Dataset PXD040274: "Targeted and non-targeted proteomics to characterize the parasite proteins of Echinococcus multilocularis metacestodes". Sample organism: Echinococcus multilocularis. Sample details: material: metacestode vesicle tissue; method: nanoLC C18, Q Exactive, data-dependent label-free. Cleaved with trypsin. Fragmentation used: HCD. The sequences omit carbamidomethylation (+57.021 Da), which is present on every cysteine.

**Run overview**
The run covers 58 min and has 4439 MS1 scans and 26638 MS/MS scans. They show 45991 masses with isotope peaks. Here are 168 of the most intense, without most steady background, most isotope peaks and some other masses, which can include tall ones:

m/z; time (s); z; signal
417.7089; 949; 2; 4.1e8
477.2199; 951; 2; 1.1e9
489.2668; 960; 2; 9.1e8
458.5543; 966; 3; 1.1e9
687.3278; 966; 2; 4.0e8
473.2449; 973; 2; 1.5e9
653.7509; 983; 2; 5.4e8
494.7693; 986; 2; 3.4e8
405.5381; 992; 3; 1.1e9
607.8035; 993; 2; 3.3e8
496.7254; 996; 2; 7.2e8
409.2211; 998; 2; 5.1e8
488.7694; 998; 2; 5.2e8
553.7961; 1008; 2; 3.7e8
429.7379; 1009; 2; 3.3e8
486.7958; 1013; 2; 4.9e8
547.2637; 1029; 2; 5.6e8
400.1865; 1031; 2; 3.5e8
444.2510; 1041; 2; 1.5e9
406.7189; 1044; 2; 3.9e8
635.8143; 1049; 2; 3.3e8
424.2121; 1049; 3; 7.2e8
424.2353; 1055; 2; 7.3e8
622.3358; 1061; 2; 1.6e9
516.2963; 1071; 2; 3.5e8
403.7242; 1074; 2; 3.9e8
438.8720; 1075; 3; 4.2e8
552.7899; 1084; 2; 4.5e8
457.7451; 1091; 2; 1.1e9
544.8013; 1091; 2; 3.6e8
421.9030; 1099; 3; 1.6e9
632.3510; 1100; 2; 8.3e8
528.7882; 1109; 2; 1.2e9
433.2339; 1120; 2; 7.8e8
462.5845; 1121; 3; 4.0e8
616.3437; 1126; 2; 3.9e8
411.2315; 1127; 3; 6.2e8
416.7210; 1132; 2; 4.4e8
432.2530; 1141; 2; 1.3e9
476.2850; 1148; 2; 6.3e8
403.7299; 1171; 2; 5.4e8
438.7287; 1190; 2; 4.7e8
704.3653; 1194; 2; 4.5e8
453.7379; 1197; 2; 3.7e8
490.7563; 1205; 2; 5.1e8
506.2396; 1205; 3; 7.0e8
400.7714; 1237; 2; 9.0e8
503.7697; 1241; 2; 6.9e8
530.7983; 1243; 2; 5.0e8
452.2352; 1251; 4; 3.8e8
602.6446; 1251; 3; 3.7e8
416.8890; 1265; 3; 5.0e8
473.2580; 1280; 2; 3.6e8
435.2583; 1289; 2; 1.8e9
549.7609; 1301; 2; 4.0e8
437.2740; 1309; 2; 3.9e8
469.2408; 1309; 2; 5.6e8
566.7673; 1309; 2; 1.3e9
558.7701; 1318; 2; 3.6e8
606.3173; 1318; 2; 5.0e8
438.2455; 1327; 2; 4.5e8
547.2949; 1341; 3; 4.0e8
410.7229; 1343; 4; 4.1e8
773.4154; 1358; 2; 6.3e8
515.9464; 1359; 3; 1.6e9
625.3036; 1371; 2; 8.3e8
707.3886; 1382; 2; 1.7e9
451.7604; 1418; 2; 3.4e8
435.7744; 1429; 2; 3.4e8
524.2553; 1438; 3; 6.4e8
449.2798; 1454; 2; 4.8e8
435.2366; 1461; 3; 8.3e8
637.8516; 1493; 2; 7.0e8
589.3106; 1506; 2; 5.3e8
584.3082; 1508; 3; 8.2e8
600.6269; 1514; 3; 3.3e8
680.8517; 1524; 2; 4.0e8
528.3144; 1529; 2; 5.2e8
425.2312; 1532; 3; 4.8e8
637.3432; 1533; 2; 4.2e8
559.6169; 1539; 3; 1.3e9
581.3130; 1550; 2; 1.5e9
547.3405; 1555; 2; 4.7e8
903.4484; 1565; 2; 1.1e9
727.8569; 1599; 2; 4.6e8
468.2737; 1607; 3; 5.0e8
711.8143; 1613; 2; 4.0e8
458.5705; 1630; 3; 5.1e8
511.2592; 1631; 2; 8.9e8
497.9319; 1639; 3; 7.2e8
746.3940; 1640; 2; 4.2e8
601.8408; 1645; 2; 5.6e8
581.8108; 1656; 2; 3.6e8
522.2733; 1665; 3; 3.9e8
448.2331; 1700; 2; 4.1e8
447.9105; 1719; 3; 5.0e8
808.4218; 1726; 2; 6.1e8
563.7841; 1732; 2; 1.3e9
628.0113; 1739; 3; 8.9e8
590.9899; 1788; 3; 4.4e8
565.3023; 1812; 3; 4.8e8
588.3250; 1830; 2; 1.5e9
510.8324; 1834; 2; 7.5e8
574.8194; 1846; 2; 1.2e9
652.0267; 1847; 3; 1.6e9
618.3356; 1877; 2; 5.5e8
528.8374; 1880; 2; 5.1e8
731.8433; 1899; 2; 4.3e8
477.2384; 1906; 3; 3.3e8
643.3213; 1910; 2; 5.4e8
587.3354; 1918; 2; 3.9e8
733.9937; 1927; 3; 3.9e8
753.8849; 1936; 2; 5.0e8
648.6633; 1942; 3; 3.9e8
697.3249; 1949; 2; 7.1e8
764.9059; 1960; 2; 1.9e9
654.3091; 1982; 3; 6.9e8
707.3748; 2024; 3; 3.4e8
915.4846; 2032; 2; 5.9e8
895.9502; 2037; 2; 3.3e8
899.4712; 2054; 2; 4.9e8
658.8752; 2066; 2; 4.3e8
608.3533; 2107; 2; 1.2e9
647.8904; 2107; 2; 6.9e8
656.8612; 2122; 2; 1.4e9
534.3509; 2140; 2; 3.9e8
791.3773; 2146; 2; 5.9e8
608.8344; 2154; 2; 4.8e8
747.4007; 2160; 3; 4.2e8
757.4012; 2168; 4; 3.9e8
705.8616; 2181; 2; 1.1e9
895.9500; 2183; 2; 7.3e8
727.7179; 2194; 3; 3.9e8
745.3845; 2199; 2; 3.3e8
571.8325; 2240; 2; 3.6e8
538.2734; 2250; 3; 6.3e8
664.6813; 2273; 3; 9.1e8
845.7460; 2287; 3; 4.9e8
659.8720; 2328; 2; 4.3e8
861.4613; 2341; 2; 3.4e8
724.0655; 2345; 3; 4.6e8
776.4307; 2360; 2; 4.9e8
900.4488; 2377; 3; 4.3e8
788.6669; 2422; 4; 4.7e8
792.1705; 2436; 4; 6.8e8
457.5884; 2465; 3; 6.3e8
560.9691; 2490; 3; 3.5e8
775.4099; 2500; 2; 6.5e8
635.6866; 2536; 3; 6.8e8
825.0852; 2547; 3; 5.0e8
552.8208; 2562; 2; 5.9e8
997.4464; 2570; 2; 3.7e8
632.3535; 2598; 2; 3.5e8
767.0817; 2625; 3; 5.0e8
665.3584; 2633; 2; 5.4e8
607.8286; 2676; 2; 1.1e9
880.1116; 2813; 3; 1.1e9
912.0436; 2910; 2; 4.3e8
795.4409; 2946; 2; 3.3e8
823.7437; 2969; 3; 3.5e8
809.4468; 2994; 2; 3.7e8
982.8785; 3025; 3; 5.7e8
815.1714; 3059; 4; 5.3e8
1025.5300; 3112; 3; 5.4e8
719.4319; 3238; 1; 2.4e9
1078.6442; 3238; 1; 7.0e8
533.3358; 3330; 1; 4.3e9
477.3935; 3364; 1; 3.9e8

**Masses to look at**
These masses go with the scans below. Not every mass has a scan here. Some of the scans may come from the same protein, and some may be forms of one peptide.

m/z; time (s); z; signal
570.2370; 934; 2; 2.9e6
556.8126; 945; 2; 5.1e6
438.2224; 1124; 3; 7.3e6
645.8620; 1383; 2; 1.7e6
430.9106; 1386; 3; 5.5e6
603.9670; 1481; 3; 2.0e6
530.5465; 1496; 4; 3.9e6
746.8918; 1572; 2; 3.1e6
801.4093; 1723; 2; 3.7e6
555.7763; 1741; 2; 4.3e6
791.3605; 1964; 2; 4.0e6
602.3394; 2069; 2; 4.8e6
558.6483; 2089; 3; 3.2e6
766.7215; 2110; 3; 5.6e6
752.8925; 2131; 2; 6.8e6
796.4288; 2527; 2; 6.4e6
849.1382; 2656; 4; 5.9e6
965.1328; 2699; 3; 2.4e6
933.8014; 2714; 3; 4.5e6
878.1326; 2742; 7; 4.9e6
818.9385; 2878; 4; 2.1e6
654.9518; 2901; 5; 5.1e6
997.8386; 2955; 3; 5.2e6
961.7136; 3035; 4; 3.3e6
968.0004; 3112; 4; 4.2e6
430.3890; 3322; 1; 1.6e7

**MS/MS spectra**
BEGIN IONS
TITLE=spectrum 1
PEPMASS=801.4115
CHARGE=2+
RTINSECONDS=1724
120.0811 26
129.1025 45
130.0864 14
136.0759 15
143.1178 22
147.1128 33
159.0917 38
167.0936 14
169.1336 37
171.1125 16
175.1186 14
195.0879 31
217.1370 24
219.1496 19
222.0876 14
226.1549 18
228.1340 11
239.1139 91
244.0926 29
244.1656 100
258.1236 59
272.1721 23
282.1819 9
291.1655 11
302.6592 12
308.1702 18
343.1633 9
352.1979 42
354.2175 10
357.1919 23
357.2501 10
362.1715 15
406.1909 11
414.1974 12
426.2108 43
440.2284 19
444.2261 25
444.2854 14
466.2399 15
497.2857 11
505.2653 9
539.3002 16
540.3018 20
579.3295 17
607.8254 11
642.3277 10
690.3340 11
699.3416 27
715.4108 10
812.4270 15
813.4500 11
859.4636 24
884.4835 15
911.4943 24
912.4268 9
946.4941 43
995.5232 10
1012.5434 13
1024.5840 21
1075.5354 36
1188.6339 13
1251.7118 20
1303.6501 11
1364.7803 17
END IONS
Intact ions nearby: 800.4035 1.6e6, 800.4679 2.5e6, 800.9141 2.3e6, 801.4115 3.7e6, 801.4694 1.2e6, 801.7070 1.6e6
Best match: GIQDLESGSSAATLPR (confidence 0.99)
Source protein: SH2 motif (EmuJ_000343500, A0A068XZS8)
Matched peaks: 175.1186 (y(1)), 272.1721 (y(2)), 715.4108 (y(7)), 859.4636 (y(9)), 946.4941 (y(10)), 1075.5354 (y(11)), 1188.6339 (y(12)), 1303.6501 (y(13)), 171.1125 (b(2)), 414.1974 (b(4)), 143.1178 (a(2))
Probable co-eluting peptide: THINLIVIGHVDSGK, charge 2, m/z 801.95; its peaks: 147.1128 (y(1)), 239.1139 (b(2)), 291.1655 (y(3)), 352.1979 (b(3)), 406.1909 (y(4)), 466.2399 (b(4)), 505.2653 (y(5)), 699.3416 (y(7)), 812.4270 (y(8)), 911.4943 (y(9)), 1024.5840 (y(10)), 1251.7118 (y(12)), 1364.7803 (y(13))

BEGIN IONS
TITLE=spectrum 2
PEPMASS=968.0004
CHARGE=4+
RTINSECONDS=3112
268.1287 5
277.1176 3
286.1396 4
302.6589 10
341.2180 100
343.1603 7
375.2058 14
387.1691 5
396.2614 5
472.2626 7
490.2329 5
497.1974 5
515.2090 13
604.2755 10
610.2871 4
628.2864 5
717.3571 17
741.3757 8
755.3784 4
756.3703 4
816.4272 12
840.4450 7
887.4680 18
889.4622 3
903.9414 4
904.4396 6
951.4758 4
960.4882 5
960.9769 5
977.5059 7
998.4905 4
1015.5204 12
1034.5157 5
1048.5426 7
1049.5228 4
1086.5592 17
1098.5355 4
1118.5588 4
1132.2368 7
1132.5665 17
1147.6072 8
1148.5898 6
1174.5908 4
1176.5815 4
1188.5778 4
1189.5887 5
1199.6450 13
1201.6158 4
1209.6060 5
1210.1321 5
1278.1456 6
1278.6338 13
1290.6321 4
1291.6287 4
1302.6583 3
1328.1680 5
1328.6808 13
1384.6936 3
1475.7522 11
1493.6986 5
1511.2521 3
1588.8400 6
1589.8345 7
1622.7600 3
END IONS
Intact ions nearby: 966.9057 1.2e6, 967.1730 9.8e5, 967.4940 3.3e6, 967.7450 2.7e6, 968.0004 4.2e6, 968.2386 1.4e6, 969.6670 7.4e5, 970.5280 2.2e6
Best match: LVQMPSTGGDILVHAVCGEQGKLFELAQAVLNDMPK picked at isotope +3 (confidence 0.85) or LVQMPSTGGDILVHAVCGEQ(+0.98)GKLFELAQAVLNDMPK picked at isotope +2 (confidence 0.05)
Source protein: Iron dependent peroxidase (EmuJ_001133900, A0A068YJZ2)
Matched peaks under the best match: 375.2058 (y(3)), 490.2329 (y(4)), 604.2755 (y(5)), 717.3571 (y(6)), 816.4272 (y(7)), 887.4680 (y(8)), 1015.5204 (y(9)), 1086.5592 (y(10)), 1199.6450 (y(11)), 1328.6808 (y(12)), 1475.7522 (y(13)), 1588.8400 (y(14)), 1209.6060 (y(22)²⁺), 1278.1456 (y(23)²⁺), 1132.2368 (y(32)³⁺), 341.2180 (b(3)), 472.2626 (b(4)), 998.4905 (y(9)-NH3), 268.1287 (int. PST-H2O), 277.1176 (int. FE), 286.1396 (int. PST), 343.1603 (int. LND), 515.2090 (int. PSTGGD), 1132.5665 (y(32)³⁺+i), 1589.8345 (y(14)+i)

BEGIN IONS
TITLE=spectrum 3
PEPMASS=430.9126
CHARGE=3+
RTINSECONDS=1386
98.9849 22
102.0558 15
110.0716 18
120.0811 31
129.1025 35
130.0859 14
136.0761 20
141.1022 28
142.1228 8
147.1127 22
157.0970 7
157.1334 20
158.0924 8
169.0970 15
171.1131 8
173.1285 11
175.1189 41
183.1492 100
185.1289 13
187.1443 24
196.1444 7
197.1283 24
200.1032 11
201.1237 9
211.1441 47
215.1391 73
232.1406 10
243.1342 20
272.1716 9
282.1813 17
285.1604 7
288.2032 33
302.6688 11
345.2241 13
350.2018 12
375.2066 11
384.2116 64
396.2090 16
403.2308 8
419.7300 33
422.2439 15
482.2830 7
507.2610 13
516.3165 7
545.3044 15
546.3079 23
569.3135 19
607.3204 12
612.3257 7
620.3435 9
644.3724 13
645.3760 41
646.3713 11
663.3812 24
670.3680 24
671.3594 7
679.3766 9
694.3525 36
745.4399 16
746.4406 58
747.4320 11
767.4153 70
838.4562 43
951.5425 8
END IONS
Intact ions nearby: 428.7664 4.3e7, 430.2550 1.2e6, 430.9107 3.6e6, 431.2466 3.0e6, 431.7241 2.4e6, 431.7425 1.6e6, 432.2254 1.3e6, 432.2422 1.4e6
Best match: IEPIAPTSHLGR (confidence 0.99)
Source protein: Iron dependent peroxidase (EmuJ_001133900, A0A068YJZ2)
Matched peaks: 175.1189 (y(1)), 232.1406 (y(2)), 345.2241 (y(3)), 482.2830 (y(4)), 569.3135 (y(5)), 285.1604 (y(5)²⁺), 670.3680 (y(6)), 767.4153 (y(7)), 384.2116 (y(7)²⁺), 838.4562 (y(8)), 419.7300 (y(8)²⁺), 951.5425 (y(9)), 350.2018 (y(10)³⁺), 243.1342 (b(2)), 158.0924 (y(1)-NH3), 375.2066 (y(7)-H2O²⁺), 215.1391 (a(2)), 282.1813 (int. PIA), 102.0558 (E immonium), 110.0716 (H immonium)

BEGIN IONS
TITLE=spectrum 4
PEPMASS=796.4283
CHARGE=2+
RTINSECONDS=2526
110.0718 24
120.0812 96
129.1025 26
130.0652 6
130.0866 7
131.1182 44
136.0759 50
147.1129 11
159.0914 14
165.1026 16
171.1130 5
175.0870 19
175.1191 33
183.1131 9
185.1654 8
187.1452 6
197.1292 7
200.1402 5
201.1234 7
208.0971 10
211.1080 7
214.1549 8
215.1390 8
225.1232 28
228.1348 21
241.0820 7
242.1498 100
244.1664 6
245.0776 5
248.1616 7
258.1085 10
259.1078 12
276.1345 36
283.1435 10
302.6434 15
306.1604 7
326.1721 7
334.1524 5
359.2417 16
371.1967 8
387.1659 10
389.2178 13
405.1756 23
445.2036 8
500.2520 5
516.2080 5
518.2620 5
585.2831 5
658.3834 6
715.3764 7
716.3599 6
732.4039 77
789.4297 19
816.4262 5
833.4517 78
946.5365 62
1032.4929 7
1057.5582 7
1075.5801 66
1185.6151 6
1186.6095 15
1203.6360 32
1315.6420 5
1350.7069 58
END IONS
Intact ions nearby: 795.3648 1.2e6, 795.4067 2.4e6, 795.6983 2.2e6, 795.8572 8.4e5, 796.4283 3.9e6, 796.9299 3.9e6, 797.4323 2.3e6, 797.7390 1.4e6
Best match: LQFQEITPFEALR (confidence 0.99)
Source protein: Fatty acid amide hydrolase 1 (EmuJ_000743700, A0A068YC55)
Matched peaks: 175.1191 (y(1)), 359.2417 (y(3)), 732.4039 (y(6)), 833.4517 (y(7)), 946.5365 (y(8)), 1075.5801 (y(9)), 1203.6360 (y(10)), 1350.7069 (y(11)), 242.1498 (b(2)), 389.2178 (b(3)), 715.3764 (y(6)-NH3), 816.4262 (y(7)-NH3), 1186.6095 (y(10)-NH3), 225.1232 (b(2)-NH3), 500.2520 (b(4)-NH3), 214.1549 (a(2)), 187.1452 (int. IT-CO), 197.1292 (int. IT-H2O), 215.1390 (int. IT), 258.1085 (int. QE), 276.1345 (int. QF), 387.1659 (int. FQE-H2O), 405.1756 (int. FQE), 518.2620 (int. FQEI), 120.0812 (F immonium)

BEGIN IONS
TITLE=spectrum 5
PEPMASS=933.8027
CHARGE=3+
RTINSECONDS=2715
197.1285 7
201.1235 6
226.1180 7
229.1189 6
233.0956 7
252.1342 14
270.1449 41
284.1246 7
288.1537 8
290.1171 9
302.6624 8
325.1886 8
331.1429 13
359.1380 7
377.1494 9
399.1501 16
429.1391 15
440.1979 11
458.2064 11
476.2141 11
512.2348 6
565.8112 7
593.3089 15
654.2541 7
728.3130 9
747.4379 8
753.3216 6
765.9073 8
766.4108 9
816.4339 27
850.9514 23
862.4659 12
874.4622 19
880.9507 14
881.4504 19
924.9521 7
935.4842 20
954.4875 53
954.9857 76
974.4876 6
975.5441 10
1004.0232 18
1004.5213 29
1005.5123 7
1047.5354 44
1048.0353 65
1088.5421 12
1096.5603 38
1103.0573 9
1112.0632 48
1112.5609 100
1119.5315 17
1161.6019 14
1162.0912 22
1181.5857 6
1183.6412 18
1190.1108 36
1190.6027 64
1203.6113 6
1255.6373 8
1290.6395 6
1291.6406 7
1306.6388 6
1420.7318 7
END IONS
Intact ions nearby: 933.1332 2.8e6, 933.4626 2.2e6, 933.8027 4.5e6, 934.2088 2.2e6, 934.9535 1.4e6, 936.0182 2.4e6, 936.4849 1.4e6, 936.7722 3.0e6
Best match: VSTMGVESVFETGCIGLRPVFGPMAR picked at isotope +2 (confidence 0.90)
Source protein: Fatty acid amide hydrolase 1 (EmuJ_000743700, A0A068YC55)
Matched peaks: 874.4622 (y(8)), 765.9073 (y(14)²⁺), 816.4339 (y(15)²⁺), 880.9507 (y(16)²⁺), 954.4875 (y(17)²⁺), 1004.0232 (y(18)²⁺), 1047.5354 (y(19)²⁺), 1112.0632 (y(20)²⁺), 1161.6019 (y(21)²⁺), 1190.1108 (y(22)²⁺), 1255.6373 (y(23)²⁺), 288.1537 (b(3)), 476.2141 (b(5)), 229.1189 (y(4)-NH3²⁺), 1183.6412 (y(11)-NH3), 1103.0573 (y(20)-H2O²⁺), 1181.5857 (y(22)-NH3²⁺), 270.1449 (b(3)-H2O), 458.2064 (b(5)-H2O), 290.1171 (int. TMG), 331.1429 (int. GCI), 377.1494 (int. STMG), 766.4108 (y(14)²⁺+i), 881.4504 (y(16)²⁺+i), 954.9857 (y(17)²⁺+i), 1004.5213 (y(18)²⁺+i), 1048.0353 (y(19)²⁺+i), 1112.5609 (y(20)²⁺+i), 1190.6027 (y(22)²⁺+i)

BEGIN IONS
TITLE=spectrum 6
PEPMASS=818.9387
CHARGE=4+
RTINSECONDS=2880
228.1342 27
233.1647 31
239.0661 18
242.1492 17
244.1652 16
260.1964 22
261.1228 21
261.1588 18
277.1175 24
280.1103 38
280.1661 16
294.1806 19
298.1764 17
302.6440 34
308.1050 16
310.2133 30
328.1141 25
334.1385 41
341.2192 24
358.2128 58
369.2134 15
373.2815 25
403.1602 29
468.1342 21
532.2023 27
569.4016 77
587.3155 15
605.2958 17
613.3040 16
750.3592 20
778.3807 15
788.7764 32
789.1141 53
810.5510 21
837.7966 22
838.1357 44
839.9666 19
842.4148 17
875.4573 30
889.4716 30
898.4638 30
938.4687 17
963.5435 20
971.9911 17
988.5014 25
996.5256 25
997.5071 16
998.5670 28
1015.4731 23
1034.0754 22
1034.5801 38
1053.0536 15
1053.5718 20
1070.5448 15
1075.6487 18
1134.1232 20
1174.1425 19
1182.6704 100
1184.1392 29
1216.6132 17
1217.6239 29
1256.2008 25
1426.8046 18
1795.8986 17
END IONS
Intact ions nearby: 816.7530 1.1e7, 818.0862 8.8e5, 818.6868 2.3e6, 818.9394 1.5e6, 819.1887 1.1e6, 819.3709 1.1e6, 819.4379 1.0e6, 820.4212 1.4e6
Best match: GFESEPIFPSLAAFVHDHTIHQGALPVLLK picked at isotope +2 (confidence 0.90)
Source protein: SH2 motif (EmuJ_000343500, A0A068XZS8)
Matched peaks: 260.1964 (y(2)), 373.2815 (y(3)), 569.4016 (y(5)), 810.5510 (y(8)), 1075.6487 (y(10)), 839.9666 (y(15)²⁺), 998.5670 (y(18)²⁺), 1034.0754 (y(19)²⁺), 1134.1232 (y(21)²⁺), 1182.6704 (y(22)²⁺), 788.7764 (y(22)³⁺), 1256.2008 (y(23)²⁺), 837.7966 (y(23)³⁺), 334.1385 (b(3)), 778.3807 (b(21)³⁺), 1174.1425 (y(22)-NH3²⁺), 403.1602 (b(4)-H2O), 532.2023 (b(5)-H2O), 242.1492 (int. GAL), 280.1661 (int. PSL-H2O), 298.1764 (int. PSL), 310.2133 (int. LPV), 358.2128 (int. PIF), 369.2134 (int. PSLA), 587.3155 (int. PSLAAF), 789.1141 (y(22)³⁺+i), 838.1357 (y(23)³⁺+i), 1034.5801 (y(19)²⁺+i)

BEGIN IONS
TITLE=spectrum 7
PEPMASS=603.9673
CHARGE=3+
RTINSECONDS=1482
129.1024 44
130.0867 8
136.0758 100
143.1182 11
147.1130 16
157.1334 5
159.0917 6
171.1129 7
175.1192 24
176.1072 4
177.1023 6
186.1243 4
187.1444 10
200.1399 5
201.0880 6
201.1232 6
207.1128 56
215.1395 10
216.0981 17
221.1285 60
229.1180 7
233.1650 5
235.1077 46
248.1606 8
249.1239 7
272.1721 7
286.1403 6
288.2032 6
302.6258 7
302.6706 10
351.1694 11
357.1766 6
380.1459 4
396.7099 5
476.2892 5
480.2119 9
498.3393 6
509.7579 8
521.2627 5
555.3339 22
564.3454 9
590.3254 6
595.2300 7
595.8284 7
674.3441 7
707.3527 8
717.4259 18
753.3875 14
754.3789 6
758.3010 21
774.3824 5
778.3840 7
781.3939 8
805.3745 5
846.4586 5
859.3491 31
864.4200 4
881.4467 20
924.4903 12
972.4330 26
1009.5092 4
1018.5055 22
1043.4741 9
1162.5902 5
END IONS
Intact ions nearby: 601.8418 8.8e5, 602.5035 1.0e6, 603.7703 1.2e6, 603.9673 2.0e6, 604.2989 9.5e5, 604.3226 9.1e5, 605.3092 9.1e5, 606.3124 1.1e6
Best match: TFSQTNIHQYSNTLR (confidence 0.99)
Source protein: SH2 motif (EmuJ_000343500, A0A068XZS8)
Matched peaks: 175.1192 (y(1)), 288.2032 (y(2)), 590.3254 (y(5)), 753.3875 (y(6)), 881.4467 (y(7)), 1018.5055 (y(8)), 509.7579 (y(8)²⁺), 781.3939 (y(13)²⁺), 521.2627 (y(13)³⁺), 249.1239 (b(2)), 186.1243 (y(3)-H2O²⁺), 864.4200 (y(7)-NH3), 774.3824 (b(7)-H2O), 221.1285 (a(2)), 136.0758 (Y immonium)

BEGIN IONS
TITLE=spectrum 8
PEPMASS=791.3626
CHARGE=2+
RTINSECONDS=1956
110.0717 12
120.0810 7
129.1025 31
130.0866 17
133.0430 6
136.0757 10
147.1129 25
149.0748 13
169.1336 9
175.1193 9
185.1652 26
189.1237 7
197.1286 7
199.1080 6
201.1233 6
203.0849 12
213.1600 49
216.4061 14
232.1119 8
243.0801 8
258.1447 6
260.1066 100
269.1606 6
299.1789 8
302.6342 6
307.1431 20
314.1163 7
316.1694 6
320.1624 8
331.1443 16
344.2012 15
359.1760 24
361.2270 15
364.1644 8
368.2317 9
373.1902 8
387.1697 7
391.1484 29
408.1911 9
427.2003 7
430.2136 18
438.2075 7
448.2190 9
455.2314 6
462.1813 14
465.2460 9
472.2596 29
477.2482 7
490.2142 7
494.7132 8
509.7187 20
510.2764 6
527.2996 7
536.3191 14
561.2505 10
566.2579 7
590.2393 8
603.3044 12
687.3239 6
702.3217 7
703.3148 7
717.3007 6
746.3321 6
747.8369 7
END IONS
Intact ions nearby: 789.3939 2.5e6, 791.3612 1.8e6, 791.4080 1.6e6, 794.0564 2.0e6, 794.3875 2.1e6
Best match: none found

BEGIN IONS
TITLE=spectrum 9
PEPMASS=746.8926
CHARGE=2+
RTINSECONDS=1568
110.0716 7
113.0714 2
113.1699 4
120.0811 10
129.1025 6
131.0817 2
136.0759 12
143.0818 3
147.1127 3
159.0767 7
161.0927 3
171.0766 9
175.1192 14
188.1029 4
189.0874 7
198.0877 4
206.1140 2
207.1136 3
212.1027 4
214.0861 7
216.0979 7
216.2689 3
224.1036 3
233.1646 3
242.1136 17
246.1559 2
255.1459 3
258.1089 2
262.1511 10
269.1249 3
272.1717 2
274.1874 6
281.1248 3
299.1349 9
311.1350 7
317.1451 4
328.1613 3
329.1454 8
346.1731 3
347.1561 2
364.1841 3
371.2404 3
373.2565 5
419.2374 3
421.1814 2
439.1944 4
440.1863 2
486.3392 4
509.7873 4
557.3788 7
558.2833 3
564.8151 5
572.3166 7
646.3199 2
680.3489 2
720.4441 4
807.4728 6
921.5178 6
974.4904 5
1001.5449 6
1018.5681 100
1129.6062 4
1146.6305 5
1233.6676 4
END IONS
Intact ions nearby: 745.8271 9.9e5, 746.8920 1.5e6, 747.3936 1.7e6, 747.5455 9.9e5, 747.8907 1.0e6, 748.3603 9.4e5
Best match: ASTSQPNSYALVVR (confidence 0.99)
Source protein: SH2 motif (EmuJ_000343500, A0A068XZS8)
Matched peaks: 175.1192 (y(1)), 274.1874 (y(2)), 373.2565 (y(3)), 486.3392 (y(4)), 557.3788 (y(5)), 720.4441 (y(6)), 807.4728 (y(7)), 921.5178 (y(8)), 1018.5681 (y(9)), 509.7873 (y(9)²⁺), 1146.6305 (y(10)), 1233.6676 (y(11)), 159.0767 (b(2)), 347.1561 (b(4)), 1001.5449 (y(9)-NH3), 1129.6062 (y(10)-NH3), 564.8151 (y(10)-H2O²⁺), 242.1136 (b(3)-H2O), 329.1454 (b(4)-H2O), 131.0817 (a(2)), 161.0927 (int. ST-CO), 171.0766 (int. ST-H2O), 188.1029 (int. SQ-CO), 189.0874 (int. ST), 198.0877 (int. SQ-H2O), 212.1027 (int. PN), 216.0979 (int. SQ), 281.1248 (int. PNS-H2O), 299.1349 (int. PNS), 317.1451 (int. TSQ), 646.3199 (int. PNSYAL), 136.0759 (Y immonium)

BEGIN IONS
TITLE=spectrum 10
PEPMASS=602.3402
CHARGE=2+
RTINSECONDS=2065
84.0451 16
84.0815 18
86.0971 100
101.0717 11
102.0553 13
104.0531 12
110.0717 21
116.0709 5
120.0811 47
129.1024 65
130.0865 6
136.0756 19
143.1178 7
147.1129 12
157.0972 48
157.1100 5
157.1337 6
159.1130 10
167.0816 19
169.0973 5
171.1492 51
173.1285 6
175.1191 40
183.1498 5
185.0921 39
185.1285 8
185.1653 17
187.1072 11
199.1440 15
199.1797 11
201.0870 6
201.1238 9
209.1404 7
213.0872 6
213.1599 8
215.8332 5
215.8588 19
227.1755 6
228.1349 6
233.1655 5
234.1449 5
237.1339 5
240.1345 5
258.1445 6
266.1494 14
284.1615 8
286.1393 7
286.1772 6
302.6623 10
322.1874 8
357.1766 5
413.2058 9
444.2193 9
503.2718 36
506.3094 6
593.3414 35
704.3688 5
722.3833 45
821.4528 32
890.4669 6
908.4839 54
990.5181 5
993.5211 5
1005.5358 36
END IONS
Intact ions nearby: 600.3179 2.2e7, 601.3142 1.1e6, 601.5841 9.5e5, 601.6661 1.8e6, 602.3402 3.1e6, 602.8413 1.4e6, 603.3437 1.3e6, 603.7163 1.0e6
Best match: VVPSVESALFR (confidence 0.99)
Source protein: Fatty acid amide hydrolase 1 (EmuJ_000743700, A0A068YC55)
Matched peaks: 175.1191 (y(1)), 322.1874 (y(2)), 506.3094 (y(4)), 593.3414 (y(5)), 722.3833 (y(6)), 821.4528 (y(7)), 908.4839 (y(8)), 1005.5358 (y(9)), 503.2718 (y(9)²⁺), 199.1440 (b(2)), 157.1100 (y(1)-H2O), 704.3688 (y(6)-H2O), 890.4669 (y(8)-H2O), 171.1492 (a(2)), 157.0972 (int. PS-CO), 157.1337 (int. AL-CO), 159.1130 (int. SV-CO), 167.0816 (int. PS-H2O), 169.0973 (int. SV-H2O), 185.0921 (int. PS), 185.1285 (int. AL), 187.1072 (int. SV), 266.1494 (int. VPS-H2O), 284.1615 (int. VPS), 413.2058 (int. PSVE), 84.0451 (E-H2O immonium), 86.0971 (L/I immonium), 102.0553 (E immonium), 120.0811 (F immonium)

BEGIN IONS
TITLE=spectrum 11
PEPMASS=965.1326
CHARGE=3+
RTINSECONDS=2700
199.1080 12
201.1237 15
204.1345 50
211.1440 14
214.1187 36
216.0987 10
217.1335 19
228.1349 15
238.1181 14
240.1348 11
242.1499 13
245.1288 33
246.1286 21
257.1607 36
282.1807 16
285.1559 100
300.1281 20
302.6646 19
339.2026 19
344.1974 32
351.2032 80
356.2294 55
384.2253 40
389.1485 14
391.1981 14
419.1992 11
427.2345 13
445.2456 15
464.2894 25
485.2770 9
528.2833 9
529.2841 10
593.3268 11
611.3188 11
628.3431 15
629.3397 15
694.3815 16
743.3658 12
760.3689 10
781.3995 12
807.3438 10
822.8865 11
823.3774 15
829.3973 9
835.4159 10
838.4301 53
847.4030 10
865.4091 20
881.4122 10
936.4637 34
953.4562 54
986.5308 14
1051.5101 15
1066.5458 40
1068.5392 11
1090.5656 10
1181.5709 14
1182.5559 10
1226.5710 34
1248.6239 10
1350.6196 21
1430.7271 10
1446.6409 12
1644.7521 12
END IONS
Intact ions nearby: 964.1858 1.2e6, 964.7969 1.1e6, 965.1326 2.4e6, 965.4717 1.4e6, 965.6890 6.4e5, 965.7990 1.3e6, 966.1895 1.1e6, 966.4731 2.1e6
Best match: GVGAVPFVTTTMSPTGYCLDGSTEIFGK picked at isotope +1 (confidence 0.99)
Source protein: Fatty acid amide hydrolase 1 (EmuJ_000743700, A0A068YC55)
Matched peaks: 204.1345 (y(2)), 351.2032 (y(3)), 464.2894 (y(4)), 593.3268 (y(5)), 694.3815 (y(6)), 781.3995 (y(7)), 838.4301 (y(8)), 953.4562 (y(9)), 1066.5458 (y(10)), 1226.5710 (y(11)), 1446.6409 (y(13)), 1644.7521 (y(15)), 822.8865 (y(15)²⁺), 214.1187 (b(3)), 285.1559 (b(4)), 384.2253 (b(5)), 628.3431 (b(7)), 1248.6239 (b(13)), 257.1607 (a(4)), 356.2294 (a(5)), 199.1080 (int. PT), 201.1237 (int. VT), 217.1335 (int. PF-CO), 228.1349 (int. VGA), 245.1288 (int. PF), 344.1974 (int. VPF), 389.1485 (int. CLD), 445.2456 (int. PFVT)

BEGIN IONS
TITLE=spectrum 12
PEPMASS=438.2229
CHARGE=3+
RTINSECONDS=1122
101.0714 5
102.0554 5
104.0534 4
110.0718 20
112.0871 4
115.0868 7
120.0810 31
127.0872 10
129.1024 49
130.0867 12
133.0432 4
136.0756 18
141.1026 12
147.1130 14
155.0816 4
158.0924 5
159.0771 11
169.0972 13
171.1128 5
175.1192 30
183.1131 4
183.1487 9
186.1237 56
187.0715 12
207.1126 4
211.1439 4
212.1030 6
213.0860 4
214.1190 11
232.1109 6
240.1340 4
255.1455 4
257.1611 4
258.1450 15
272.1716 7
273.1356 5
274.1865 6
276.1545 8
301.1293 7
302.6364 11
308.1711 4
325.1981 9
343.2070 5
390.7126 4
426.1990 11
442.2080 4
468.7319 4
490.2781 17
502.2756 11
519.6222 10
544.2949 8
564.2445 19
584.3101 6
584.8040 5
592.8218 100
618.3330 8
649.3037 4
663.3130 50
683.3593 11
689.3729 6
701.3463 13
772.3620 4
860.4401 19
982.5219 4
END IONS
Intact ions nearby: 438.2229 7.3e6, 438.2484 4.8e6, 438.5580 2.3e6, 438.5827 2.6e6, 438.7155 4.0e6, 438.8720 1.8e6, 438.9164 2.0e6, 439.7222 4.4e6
Best match: TPIYHPNVDEK (confidence 0.90)
Source protein: E2 ubiquitin-conjugating enzyme (EmuJ_001000100, A0A068YCI4)
Matched peaks: 147.1130 (y(1)), 276.1545 (y(2)), 701.3463 (y(6)), 129.1024 (y(1)-H2O), 130.0867 (y(1)-NH3), 258.1450 (y(2)-H2O), 171.1128 (a(2)), 102.0554 (E immonium), 110.0718 (H immonium), 136.0756 (Y immonium)

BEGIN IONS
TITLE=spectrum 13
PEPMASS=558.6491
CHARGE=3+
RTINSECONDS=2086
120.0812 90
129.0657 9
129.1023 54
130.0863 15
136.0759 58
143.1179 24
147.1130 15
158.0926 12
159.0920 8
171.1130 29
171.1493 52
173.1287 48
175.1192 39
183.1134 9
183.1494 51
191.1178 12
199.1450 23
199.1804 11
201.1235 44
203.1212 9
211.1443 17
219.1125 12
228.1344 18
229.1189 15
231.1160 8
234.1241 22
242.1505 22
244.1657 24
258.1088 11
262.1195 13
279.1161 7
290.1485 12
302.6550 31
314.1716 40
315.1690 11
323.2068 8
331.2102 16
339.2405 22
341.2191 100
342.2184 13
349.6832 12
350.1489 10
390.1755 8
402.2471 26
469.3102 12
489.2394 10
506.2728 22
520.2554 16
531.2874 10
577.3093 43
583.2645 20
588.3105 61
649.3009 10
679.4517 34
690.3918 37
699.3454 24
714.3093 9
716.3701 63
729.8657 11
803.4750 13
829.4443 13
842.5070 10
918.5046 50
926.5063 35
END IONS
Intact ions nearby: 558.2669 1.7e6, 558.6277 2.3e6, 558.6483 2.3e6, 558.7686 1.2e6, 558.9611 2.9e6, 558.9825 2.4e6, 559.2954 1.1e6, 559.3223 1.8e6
Best match: ISINFGAEYPIKPPK (confidence 0.99)
Source protein: E2 ubiquitin-conjugating enzyme (EmuJ_001000100, A0A068YCI4)
Matched peaks: 147.1130 (y(1)), 244.1657 (y(2)), 341.2191 (y(3)), 171.1130 (y(3)²⁺), 469.3102 (y(4)), 679.4517 (y(6)), 842.5070 (y(7)), 201.1235 (b(2)), 129.1023 (y(1)-H2O), 130.0863 (y(1)-NH3), 323.2068 (y(3)-H2O), 183.1134 (b(2)-H2O), 173.1287 (a(2)), 258.1088 (int. GAE), 315.1690 (int. SIN), 339.2405 (int. PIK), 390.1755 (int. NFGA), 120.0812 (F immonium), 136.0759 (Y immonium)

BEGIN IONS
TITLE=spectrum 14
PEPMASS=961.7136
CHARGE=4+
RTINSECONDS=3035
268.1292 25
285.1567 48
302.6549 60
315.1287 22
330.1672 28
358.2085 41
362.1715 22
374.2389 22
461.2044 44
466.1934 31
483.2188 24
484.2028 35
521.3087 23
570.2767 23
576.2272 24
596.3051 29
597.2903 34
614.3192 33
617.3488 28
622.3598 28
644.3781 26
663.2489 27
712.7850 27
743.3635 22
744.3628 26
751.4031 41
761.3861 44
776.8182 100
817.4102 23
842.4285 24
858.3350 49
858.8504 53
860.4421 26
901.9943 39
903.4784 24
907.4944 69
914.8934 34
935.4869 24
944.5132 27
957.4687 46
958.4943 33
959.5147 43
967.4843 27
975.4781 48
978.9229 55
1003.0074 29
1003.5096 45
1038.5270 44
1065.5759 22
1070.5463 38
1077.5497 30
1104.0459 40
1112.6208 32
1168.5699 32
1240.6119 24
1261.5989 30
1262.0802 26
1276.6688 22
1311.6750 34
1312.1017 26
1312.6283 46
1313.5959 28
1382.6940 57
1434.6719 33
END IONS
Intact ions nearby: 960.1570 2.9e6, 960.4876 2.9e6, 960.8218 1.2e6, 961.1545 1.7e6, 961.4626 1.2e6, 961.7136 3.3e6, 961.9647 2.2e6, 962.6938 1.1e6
Best match: QGVSEIFVDPFTDAEMAAETAHLAAYSFDELKNPK picked at isotope +2 (confidence 0.99)
Source protein: Leucine aminopeptidase protein (EmuJ_001133600, A0A068YN75)
Matched peaks: 358.2085 (y(3)), 1077.5497 (y(9)), 1240.6119 (y(10)), 1311.6750 (y(11)), 1382.6940 (y(12)), 967.4843 (y(17)²⁺), 1003.0074 (y(18)²⁺), 1038.5270 (y(19)²⁺), 1104.0459 (y(20)²⁺), 1168.5699 (y(21)²⁺), 1261.5989 (y(23)²⁺), 1312.1017 (y(24)²⁺), 285.1567 (b(3)), 614.3192 (b(6)), 761.3861 (b(7)), 860.4421 (b(8)), 975.4781 (b(9)), 958.4943 (y(17)-H2O²⁺), 268.1292 (b(3)-NH3), 483.2188 (b(5)-H2O), 484.2028 (b(5)-NH3), 596.3051 (b(6)-H2O), 597.2903 (b(6)-NH3), 743.3635 (b(7)-H2O), 744.3628 (b(7)-NH3), 842.4285 (b(8)-H2O), 957.4687 (b(9)-H2O), 330.1672 (int. SEI), 362.1715 (int. FVD), 461.2044 (int. DPFT), 1003.5096 (y(18)²⁺+i)

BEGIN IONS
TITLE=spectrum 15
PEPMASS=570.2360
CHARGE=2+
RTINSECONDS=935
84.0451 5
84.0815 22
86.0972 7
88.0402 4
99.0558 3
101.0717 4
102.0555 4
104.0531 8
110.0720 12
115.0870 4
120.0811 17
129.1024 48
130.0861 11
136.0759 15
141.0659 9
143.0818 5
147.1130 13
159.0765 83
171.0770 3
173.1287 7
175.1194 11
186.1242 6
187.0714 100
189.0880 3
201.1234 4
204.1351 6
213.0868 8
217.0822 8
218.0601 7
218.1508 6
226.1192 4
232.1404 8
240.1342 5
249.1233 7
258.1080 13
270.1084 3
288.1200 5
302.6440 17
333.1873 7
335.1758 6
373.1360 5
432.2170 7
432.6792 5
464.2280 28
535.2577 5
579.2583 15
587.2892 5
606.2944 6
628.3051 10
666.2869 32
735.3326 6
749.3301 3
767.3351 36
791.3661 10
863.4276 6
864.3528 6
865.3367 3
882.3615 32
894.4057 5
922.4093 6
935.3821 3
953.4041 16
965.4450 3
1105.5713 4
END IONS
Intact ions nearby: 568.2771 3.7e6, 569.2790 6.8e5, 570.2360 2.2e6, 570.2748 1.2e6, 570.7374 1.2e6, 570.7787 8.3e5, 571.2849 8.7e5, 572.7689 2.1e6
Best match: DAADTSDMTGR (confidence 0.99)
Source protein: Iron dependent peroxidase (EmuJ_001133900, A0A068YJZ2)
Matched peaks: 175.1194 (y(1)), 232.1404 (y(2)), 333.1873 (y(3)), 464.2280 (y(4)), 579.2583 (y(5)), 666.2869 (y(6)), 767.3351 (y(7)), 882.3615 (y(8)), 953.4041 (y(9)), 187.0714 (b(2)), 258.1080 (b(3)), 373.1360 (b(4)), 749.3301 (y(7)-H2O), 864.3528 (y(8)-H2O), 865.3367 (y(8)-NH3), 432.6792 (y(8)-H2O²⁺), 935.3821 (y(9)-H2O), 88.0402 (a(1)), 159.0765 (a(2)), 115.0870 (int. AA-CO), 143.0818 (int. AA), 171.0770 (int. TS-H2O), 189.0880 (int. TS), 217.0822 (int. DT), 270.1084 (int. ADT-H2O), 288.1200 (int. ADT), 104.0531 (M immonium)
Probable co-eluting peptide: FEKEAAEMGK, charge 2, m/z 570.27; its peaks: 147.1130 (y(1)), 204.1351 (y(2)), 335.1758 (y(3)), 535.2577 (y(5)), 606.2944 (y(6)), 735.3326 (y(7)), 863.4276 (y(8))

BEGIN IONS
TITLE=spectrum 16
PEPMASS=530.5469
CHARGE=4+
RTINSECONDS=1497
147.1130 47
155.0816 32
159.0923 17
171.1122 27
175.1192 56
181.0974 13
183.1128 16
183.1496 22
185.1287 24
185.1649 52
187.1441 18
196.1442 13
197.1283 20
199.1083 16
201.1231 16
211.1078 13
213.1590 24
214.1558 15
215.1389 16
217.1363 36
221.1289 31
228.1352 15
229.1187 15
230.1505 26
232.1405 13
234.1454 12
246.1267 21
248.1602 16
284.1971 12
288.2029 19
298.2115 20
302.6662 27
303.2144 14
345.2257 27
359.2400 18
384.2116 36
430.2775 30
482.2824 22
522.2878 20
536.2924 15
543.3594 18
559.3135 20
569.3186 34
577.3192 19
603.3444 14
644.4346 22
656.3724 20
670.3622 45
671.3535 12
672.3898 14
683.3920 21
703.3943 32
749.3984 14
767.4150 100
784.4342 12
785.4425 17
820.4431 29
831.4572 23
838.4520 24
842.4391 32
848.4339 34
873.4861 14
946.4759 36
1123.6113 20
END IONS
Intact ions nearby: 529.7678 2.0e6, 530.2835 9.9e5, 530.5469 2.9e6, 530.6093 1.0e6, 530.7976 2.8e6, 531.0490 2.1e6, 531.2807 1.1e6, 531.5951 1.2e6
Against scan 3, the neutral mass is about 828.44 Da heavier. Recurring here: scan 3's y(2), y(3), y(4), y(5), y(6), y(7), y(7)²⁺ and y(8).
Best match: TKTDNIRIEPIAPTSHLGR (confidence 0.99)
Source protein: Iron dependent peroxidase (EmuJ_001133900, A0A068YJZ2)
Matched peaks: 175.1192 (y(1)), 232.1405 (y(2)), 345.2257 (y(3)), 482.2824 (y(4)), 569.3186 (y(5)), 670.3622 (y(6)), 767.4150 (y(7)), 384.2116 (y(7)²⁺), 838.4520 (y(8)), 230.1505 (b(2)), 536.2924 (b(9)²⁺), 749.3984 (y(7)-H2O), 820.4431 (y(8)-H2O)

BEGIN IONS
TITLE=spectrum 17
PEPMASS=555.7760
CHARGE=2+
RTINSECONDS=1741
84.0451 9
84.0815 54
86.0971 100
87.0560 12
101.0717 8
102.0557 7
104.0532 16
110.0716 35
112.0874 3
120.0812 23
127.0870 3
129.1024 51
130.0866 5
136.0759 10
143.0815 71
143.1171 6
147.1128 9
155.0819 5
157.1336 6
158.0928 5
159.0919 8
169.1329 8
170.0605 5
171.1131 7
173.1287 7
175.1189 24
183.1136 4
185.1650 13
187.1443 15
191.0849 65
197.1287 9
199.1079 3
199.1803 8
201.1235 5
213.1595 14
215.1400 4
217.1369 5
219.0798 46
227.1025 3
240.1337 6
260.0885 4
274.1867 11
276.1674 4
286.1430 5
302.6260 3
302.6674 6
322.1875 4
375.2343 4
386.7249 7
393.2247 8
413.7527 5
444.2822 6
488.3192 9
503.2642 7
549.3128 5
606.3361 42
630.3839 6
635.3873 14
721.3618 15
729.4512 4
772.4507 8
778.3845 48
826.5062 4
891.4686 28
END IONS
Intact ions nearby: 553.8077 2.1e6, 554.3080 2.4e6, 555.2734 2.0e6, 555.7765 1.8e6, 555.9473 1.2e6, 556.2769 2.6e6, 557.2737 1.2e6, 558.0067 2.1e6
Best match: SMLGDGGVAFR picked at isotope +1 (confidence 0.99)
Source protein: Fatty acid amide hydrolase 1 (EmuJ_000743700, A0A068YC55)
Matched peaks: 175.1189 (y(1)), 322.1875 (y(2)), 393.2247 (y(3)), 549.3128 (y(5)), 606.3361 (y(6)), 721.3618 (y(7)), 778.3845 (y(8)), 891.4686 (y(9)), 219.0798 (b(2)), 158.0928 (y(1)-NH3), 191.0849 (a(2)), 143.1171 (int. LG-CO), 171.1131 (int. LG), 86.0971 (L/I immonium), 104.0532 (M immonium), 112.0874 (R-NH3 immonium), 120.0812 (F immonium)

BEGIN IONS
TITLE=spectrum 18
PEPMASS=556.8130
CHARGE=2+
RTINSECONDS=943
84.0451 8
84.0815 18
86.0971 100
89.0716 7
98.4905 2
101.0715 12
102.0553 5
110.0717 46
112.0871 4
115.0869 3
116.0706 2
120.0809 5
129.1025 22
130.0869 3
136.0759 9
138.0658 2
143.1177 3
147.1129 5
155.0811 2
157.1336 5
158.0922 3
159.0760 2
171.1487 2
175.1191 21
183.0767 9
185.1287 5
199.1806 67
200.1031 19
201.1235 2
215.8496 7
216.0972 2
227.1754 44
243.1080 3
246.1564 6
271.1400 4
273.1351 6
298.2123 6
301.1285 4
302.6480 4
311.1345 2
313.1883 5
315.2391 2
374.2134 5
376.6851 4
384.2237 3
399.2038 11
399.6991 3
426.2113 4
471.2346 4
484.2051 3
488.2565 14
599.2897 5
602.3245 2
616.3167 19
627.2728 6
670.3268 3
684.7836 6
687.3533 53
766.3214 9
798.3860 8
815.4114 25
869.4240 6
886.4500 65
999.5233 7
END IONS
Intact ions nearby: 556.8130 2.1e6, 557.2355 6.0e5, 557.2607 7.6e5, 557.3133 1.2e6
Best match: ILAQAQNQAR (confidence 0.99)
Source protein: Leucine aminopeptidase protein (EmuJ_001133600, A0A068YN75)
Matched peaks: 175.1191 (y(1)), 246.1564 (y(2)), 374.2134 (y(3)), 488.2565 (y(4)), 616.3167 (y(5)), 687.3533 (y(6)), 815.4114 (y(7)), 886.4500 (y(8)), 227.1754 (b(2)), 298.2123 (b(3)), 158.0922 (y(1)-NH3), 471.2346 (y(4)-NH3), 599.2897 (y(5)-NH3), 670.3268 (y(6)-NH3), 798.3860 (y(7)-NH3), 399.6991 (y(7)-NH3²⁺), 869.4240 (y(8)-NH3), 199.1806 (a(2)), 157.1336 (int. LA-CO), 185.1287 (int. LA), 200.1031 (int. AQ), 243.1080 (int. QN), 271.1400 (int. AQA), 313.1883 (int. LAQ), 384.2237 (int. LAQA), 84.0451 (Q-NH3 immonium), 86.0971 (L/I immonium), 101.0715 (Q immonium), 112.0871 (R-NH3 immonium)

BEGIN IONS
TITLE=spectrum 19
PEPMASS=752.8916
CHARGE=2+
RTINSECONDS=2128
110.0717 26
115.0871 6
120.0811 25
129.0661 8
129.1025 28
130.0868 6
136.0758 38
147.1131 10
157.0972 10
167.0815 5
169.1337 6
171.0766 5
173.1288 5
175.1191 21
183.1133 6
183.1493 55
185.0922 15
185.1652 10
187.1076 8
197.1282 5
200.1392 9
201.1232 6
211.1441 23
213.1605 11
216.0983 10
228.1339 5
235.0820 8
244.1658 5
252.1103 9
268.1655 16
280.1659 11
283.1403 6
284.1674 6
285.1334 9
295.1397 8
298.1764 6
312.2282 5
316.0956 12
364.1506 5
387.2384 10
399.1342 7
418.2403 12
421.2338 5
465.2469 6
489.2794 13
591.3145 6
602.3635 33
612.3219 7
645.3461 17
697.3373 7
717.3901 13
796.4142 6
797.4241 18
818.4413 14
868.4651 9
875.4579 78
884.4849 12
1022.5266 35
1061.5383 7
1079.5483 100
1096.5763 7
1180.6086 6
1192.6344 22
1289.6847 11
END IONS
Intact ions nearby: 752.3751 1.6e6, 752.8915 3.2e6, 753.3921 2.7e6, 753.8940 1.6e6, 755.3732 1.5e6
Best match: GASPLGFGTDLAGSVR (confidence 0.99)
Source protein: Fatty acid amide hydrolase 1 (EmuJ_000743700, A0A068YC55)
Matched peaks: 175.1191 (y(1)), 418.2403 (y(4)), 489.2794 (y(5)), 602.3635 (y(6)), 717.3901 (y(7)), 818.4413 (y(8)), 875.4579 (y(9)), 1022.5266 (y(10)), 1079.5483 (y(11)), 1192.6344 (y(12)), 1289.6847 (y(13)), 645.3461 (y(13)²⁺), 129.0661 (b(2)), 216.0983 (b(3)), 1061.5383 (y(11)-H2O), 295.1397 (b(4)-H2O), 465.2469 (b(6)-H2O), 157.0972 (int. SP-CO), 167.0815 (int. SP-H2O), 183.1493 (int. PL-CO), 185.0922 (int. SP), 187.1076 (int. SV), 211.1441 (int. PL), 268.1655 (int. PLG), 280.1659 (int. SPL-H2O), 298.1764 (int. SPL), 120.0811 (F immonium)

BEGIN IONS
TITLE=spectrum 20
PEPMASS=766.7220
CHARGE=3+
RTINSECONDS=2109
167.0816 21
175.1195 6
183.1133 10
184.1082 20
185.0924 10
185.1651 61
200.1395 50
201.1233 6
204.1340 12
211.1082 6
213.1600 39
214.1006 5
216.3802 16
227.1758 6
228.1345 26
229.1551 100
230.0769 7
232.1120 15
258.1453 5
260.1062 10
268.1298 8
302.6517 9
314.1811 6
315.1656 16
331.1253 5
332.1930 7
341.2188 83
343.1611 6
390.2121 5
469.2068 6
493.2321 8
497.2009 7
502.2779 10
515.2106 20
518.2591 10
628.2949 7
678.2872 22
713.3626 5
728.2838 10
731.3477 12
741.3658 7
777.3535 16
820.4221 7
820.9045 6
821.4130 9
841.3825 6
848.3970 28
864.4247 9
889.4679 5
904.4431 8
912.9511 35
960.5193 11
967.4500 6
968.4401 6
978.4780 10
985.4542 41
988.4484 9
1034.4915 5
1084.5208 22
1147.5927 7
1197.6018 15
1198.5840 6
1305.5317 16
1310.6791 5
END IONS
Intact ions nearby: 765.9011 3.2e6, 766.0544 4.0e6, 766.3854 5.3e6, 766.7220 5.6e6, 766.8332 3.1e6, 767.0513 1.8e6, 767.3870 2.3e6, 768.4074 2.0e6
Best match: LVQMPSTGGDILVHAVCGEQGK picked at isotope +2 (confidence 0.99)
Source protein: Iron dependent peroxidase (EmuJ_001133900, A0A068YJZ2)
Matched peaks: 204.1340 (y(2)), 332.1930 (y(3)), 518.2591 (y(5)), 678.2872 (y(6)), 777.3535 (y(7)), 848.3970 (y(8)), 985.4542 (y(9)), 493.2321 (y(9)²⁺), 1084.5208 (y(10)), 1197.6018 (y(11)), 1310.6791 (y(12)), 713.3626 (y(13)²⁺), 820.9045 (y(16)²⁺), 864.4247 (y(17)²⁺), 912.9511 (y(18)²⁺), 978.4780 (y(19)²⁺), 213.1600 (b(2)), 341.2188 (b(3)), 314.1811 (y(3)-H2O), 315.1656 (y(3)-NH3), 967.4500 (y(9)-H2O), 904.4431 (y(18)-NH3²⁺), 968.4401 (b(10)-H2O), 185.1651 (a(2)), 167.0816 (int. PS-H2O), 185.0924 (int. PS), 200.1395 (int. VQ-CO), 227.1758 (int. IL), 228.1345 (int. VQ), 230.0769 (int. GGD), 232.1120 (int. QM-CO), 260.1062 (int. QM), 331.1253 (int. TGGD), 343.1611 (int. PSTG), 515.2106 (int. PSTGGD), 821.4130 (y(16)²⁺+i)

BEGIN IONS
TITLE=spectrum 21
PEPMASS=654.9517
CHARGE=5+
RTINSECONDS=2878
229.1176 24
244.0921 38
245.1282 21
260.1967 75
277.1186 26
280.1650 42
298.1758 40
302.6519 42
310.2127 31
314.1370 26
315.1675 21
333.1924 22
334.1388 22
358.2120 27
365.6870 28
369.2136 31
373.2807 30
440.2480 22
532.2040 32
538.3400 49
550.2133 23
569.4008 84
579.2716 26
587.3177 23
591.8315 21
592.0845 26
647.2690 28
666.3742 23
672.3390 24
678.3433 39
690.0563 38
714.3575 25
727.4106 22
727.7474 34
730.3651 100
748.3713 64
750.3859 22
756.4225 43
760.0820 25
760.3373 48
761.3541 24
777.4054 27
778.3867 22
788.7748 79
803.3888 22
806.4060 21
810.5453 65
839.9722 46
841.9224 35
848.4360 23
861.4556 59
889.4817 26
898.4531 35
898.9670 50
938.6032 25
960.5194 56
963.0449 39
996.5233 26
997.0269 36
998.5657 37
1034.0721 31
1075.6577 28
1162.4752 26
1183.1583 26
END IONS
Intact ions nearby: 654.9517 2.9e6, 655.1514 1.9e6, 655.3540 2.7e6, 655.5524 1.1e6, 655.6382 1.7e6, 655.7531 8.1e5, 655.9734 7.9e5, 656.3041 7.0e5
Best match: GFESEPIFPSLAAFVHDHTIHQGALPVLLK (confidence 0.99)
Source protein: SH2 motif (EmuJ_000343500, A0A068XZS8)
Matched peaks: 260.1967 (y(2)), 373.2807 (y(3)), 569.4008 (y(5)), 810.5453 (y(8)), 938.6032 (y(9)), 1075.6577 (y(10)), 538.3400 (y(10)²⁺), 839.9722 (y(15)²⁺), 963.0449 (y(17)²⁺), 998.5657 (y(18)²⁺), 1034.0721 (y(19)²⁺), 727.4106 (y(20)³⁺), 756.4225 (y(21)³⁺), 788.7748 (y(22)³⁺), 334.1388 (b(3)), 550.2133 (b(5)), 647.2690 (b(6)), 760.3373 (b(7)), 778.3867 (b(21)³⁺), 532.2040 (b(5)-H2O), 280.1650 (int. PSL-H2O), 298.1758 (int. PSL), 310.2127 (int. LPV), 314.1370 (int. SEP), 358.2120 (int. PIF), 369.2136 (int. PSLA), 440.2480 (int. PSLAA), 587.3177 (int. PSLAAF), 727.7474 (y(20)³⁺+i)

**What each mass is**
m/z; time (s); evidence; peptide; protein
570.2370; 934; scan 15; DAADTSDMTGR; Iron dependent peroxidase (A0A068YJZ2)
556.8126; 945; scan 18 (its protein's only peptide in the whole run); ILAQAQNQAR; Leucine aminopeptidase protein (A0A068YN75) (rests on one peptide)
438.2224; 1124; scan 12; TPIYHPNVDEK; E2 ubiquitin-conjugating enzyme (A0A068YCI4)
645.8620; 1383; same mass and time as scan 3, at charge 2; IEPIAPTSHLGR; Iron dependent peroxidase (A0A068YJZ2)
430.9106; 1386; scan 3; IEPIAPTSHLGR; Iron dependent peroxidase (A0A068YJZ2)
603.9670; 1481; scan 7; TFSQTNIHQYSNTLR; SH2 motif (A0A068XZS8)
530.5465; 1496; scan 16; TKTDNIRIEPIAPTSHLGR; Iron dependent peroxidase (A0A068YJZ2)
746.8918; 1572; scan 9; ASTSQPNSYALVVR; SH2 motif (A0A068XZS8)
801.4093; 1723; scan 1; GIQDLESGSSAATLPR; SH2 motif (A0A068XZS8)
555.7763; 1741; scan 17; SMLGDGGVAFR picked at isotope +1; Fatty acid amide hydrolase 1 (A0A068YC55)
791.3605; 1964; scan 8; unknown; -
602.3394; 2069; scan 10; VVPSVESALFR; Fatty acid amide hydrolase 1 (A0A068YC55)
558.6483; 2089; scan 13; ISINFGAEYPIKPPK; E2 ubiquitin-conjugating enzyme (A0A068YCI4)
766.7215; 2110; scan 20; LVQMPSTGGDILVHAVCGEQGK picked at isotope +2; Iron dependent peroxidase (A0A068YJZ2)
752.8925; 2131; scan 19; GASPLGFGTDLAGSVR; Fatty acid amide hydrolase 1 (A0A068YC55)
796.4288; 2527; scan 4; LQFQEITPFEALR; Fatty acid amide hydrolase 1 (A0A068YC55)
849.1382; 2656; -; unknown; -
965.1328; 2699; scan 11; GVGAVPFVTTTMSPTGYCLDGSTEIFGK picked at isotope +1; Fatty acid amide hydrolase 1 (A0A068YC55)
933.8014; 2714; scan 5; VSTMGVESVFETGCIGLRPVFGPMAR picked at isotope +2; Fatty acid amide hydrolase 1 (A0A068YC55)
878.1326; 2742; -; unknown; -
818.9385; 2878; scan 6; GFESEPIFPSLAAFVHDHTIHQGALPVLLK picked at isotope +2; SH2 motif (A0A068XZS8)
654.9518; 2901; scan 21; GFESEPIFPSLAAFVHDHTIHQGALPVLLK; SH2 motif (A0A068XZS8)
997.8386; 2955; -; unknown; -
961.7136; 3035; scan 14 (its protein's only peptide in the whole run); QGVSEIFVDPFTDAEMAAETAHLAAYSFDELKNPK picked at isotope +2; Leucine aminopeptidase protein (A0A068YN75) (rests on one peptide)
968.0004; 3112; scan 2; LVQMPSTGGDILVHAVCGEQGKLFELAQAVLNDMPK picked at isotope +3; Iron dependent peroxidase (A0A068YJZ2)
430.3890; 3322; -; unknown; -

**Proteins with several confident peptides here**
- Scans 1, 6, 7, 9 and 21: 4 peptides of SH2 motif (EmuJ_000343500, A0A068XZS8). These scans cover residues 381-395, 466-481, 608-621 and 650-679 of its 856 residues.
- Scans 2, 3, 15, 16 and 20: 5 peptides of Iron dependent peroxidase (EmuJ_001133900, A0A068YJZ2). These scans cover residues 188-223, 300-318 and 322-332 of its 455 residues.
- Scans 4, 5, 10, 11, 17 and 19: 6 peptides of Fatty acid amide hydrolase 1 (EmuJ_000743700, A0A068YC55). These scans cover residues 93-105, 184-211, 236-251, 269-294, 350-360 and 390-400 of its 593 residues.
- Scans 12 and 13: 2 peptides of E2 ubiquitin-conjugating enzyme (EmuJ_001000100, A0A068YCI4). These scans cover residues 54-68 and 73-83 of its 152 residues.
- Scans 14 and 18: 2 peptides of Leucine aminopeptidase protein (EmuJ_001133600, A0A068YN75). These scans cover residues 152-186 and 223-232 of its 607 residues.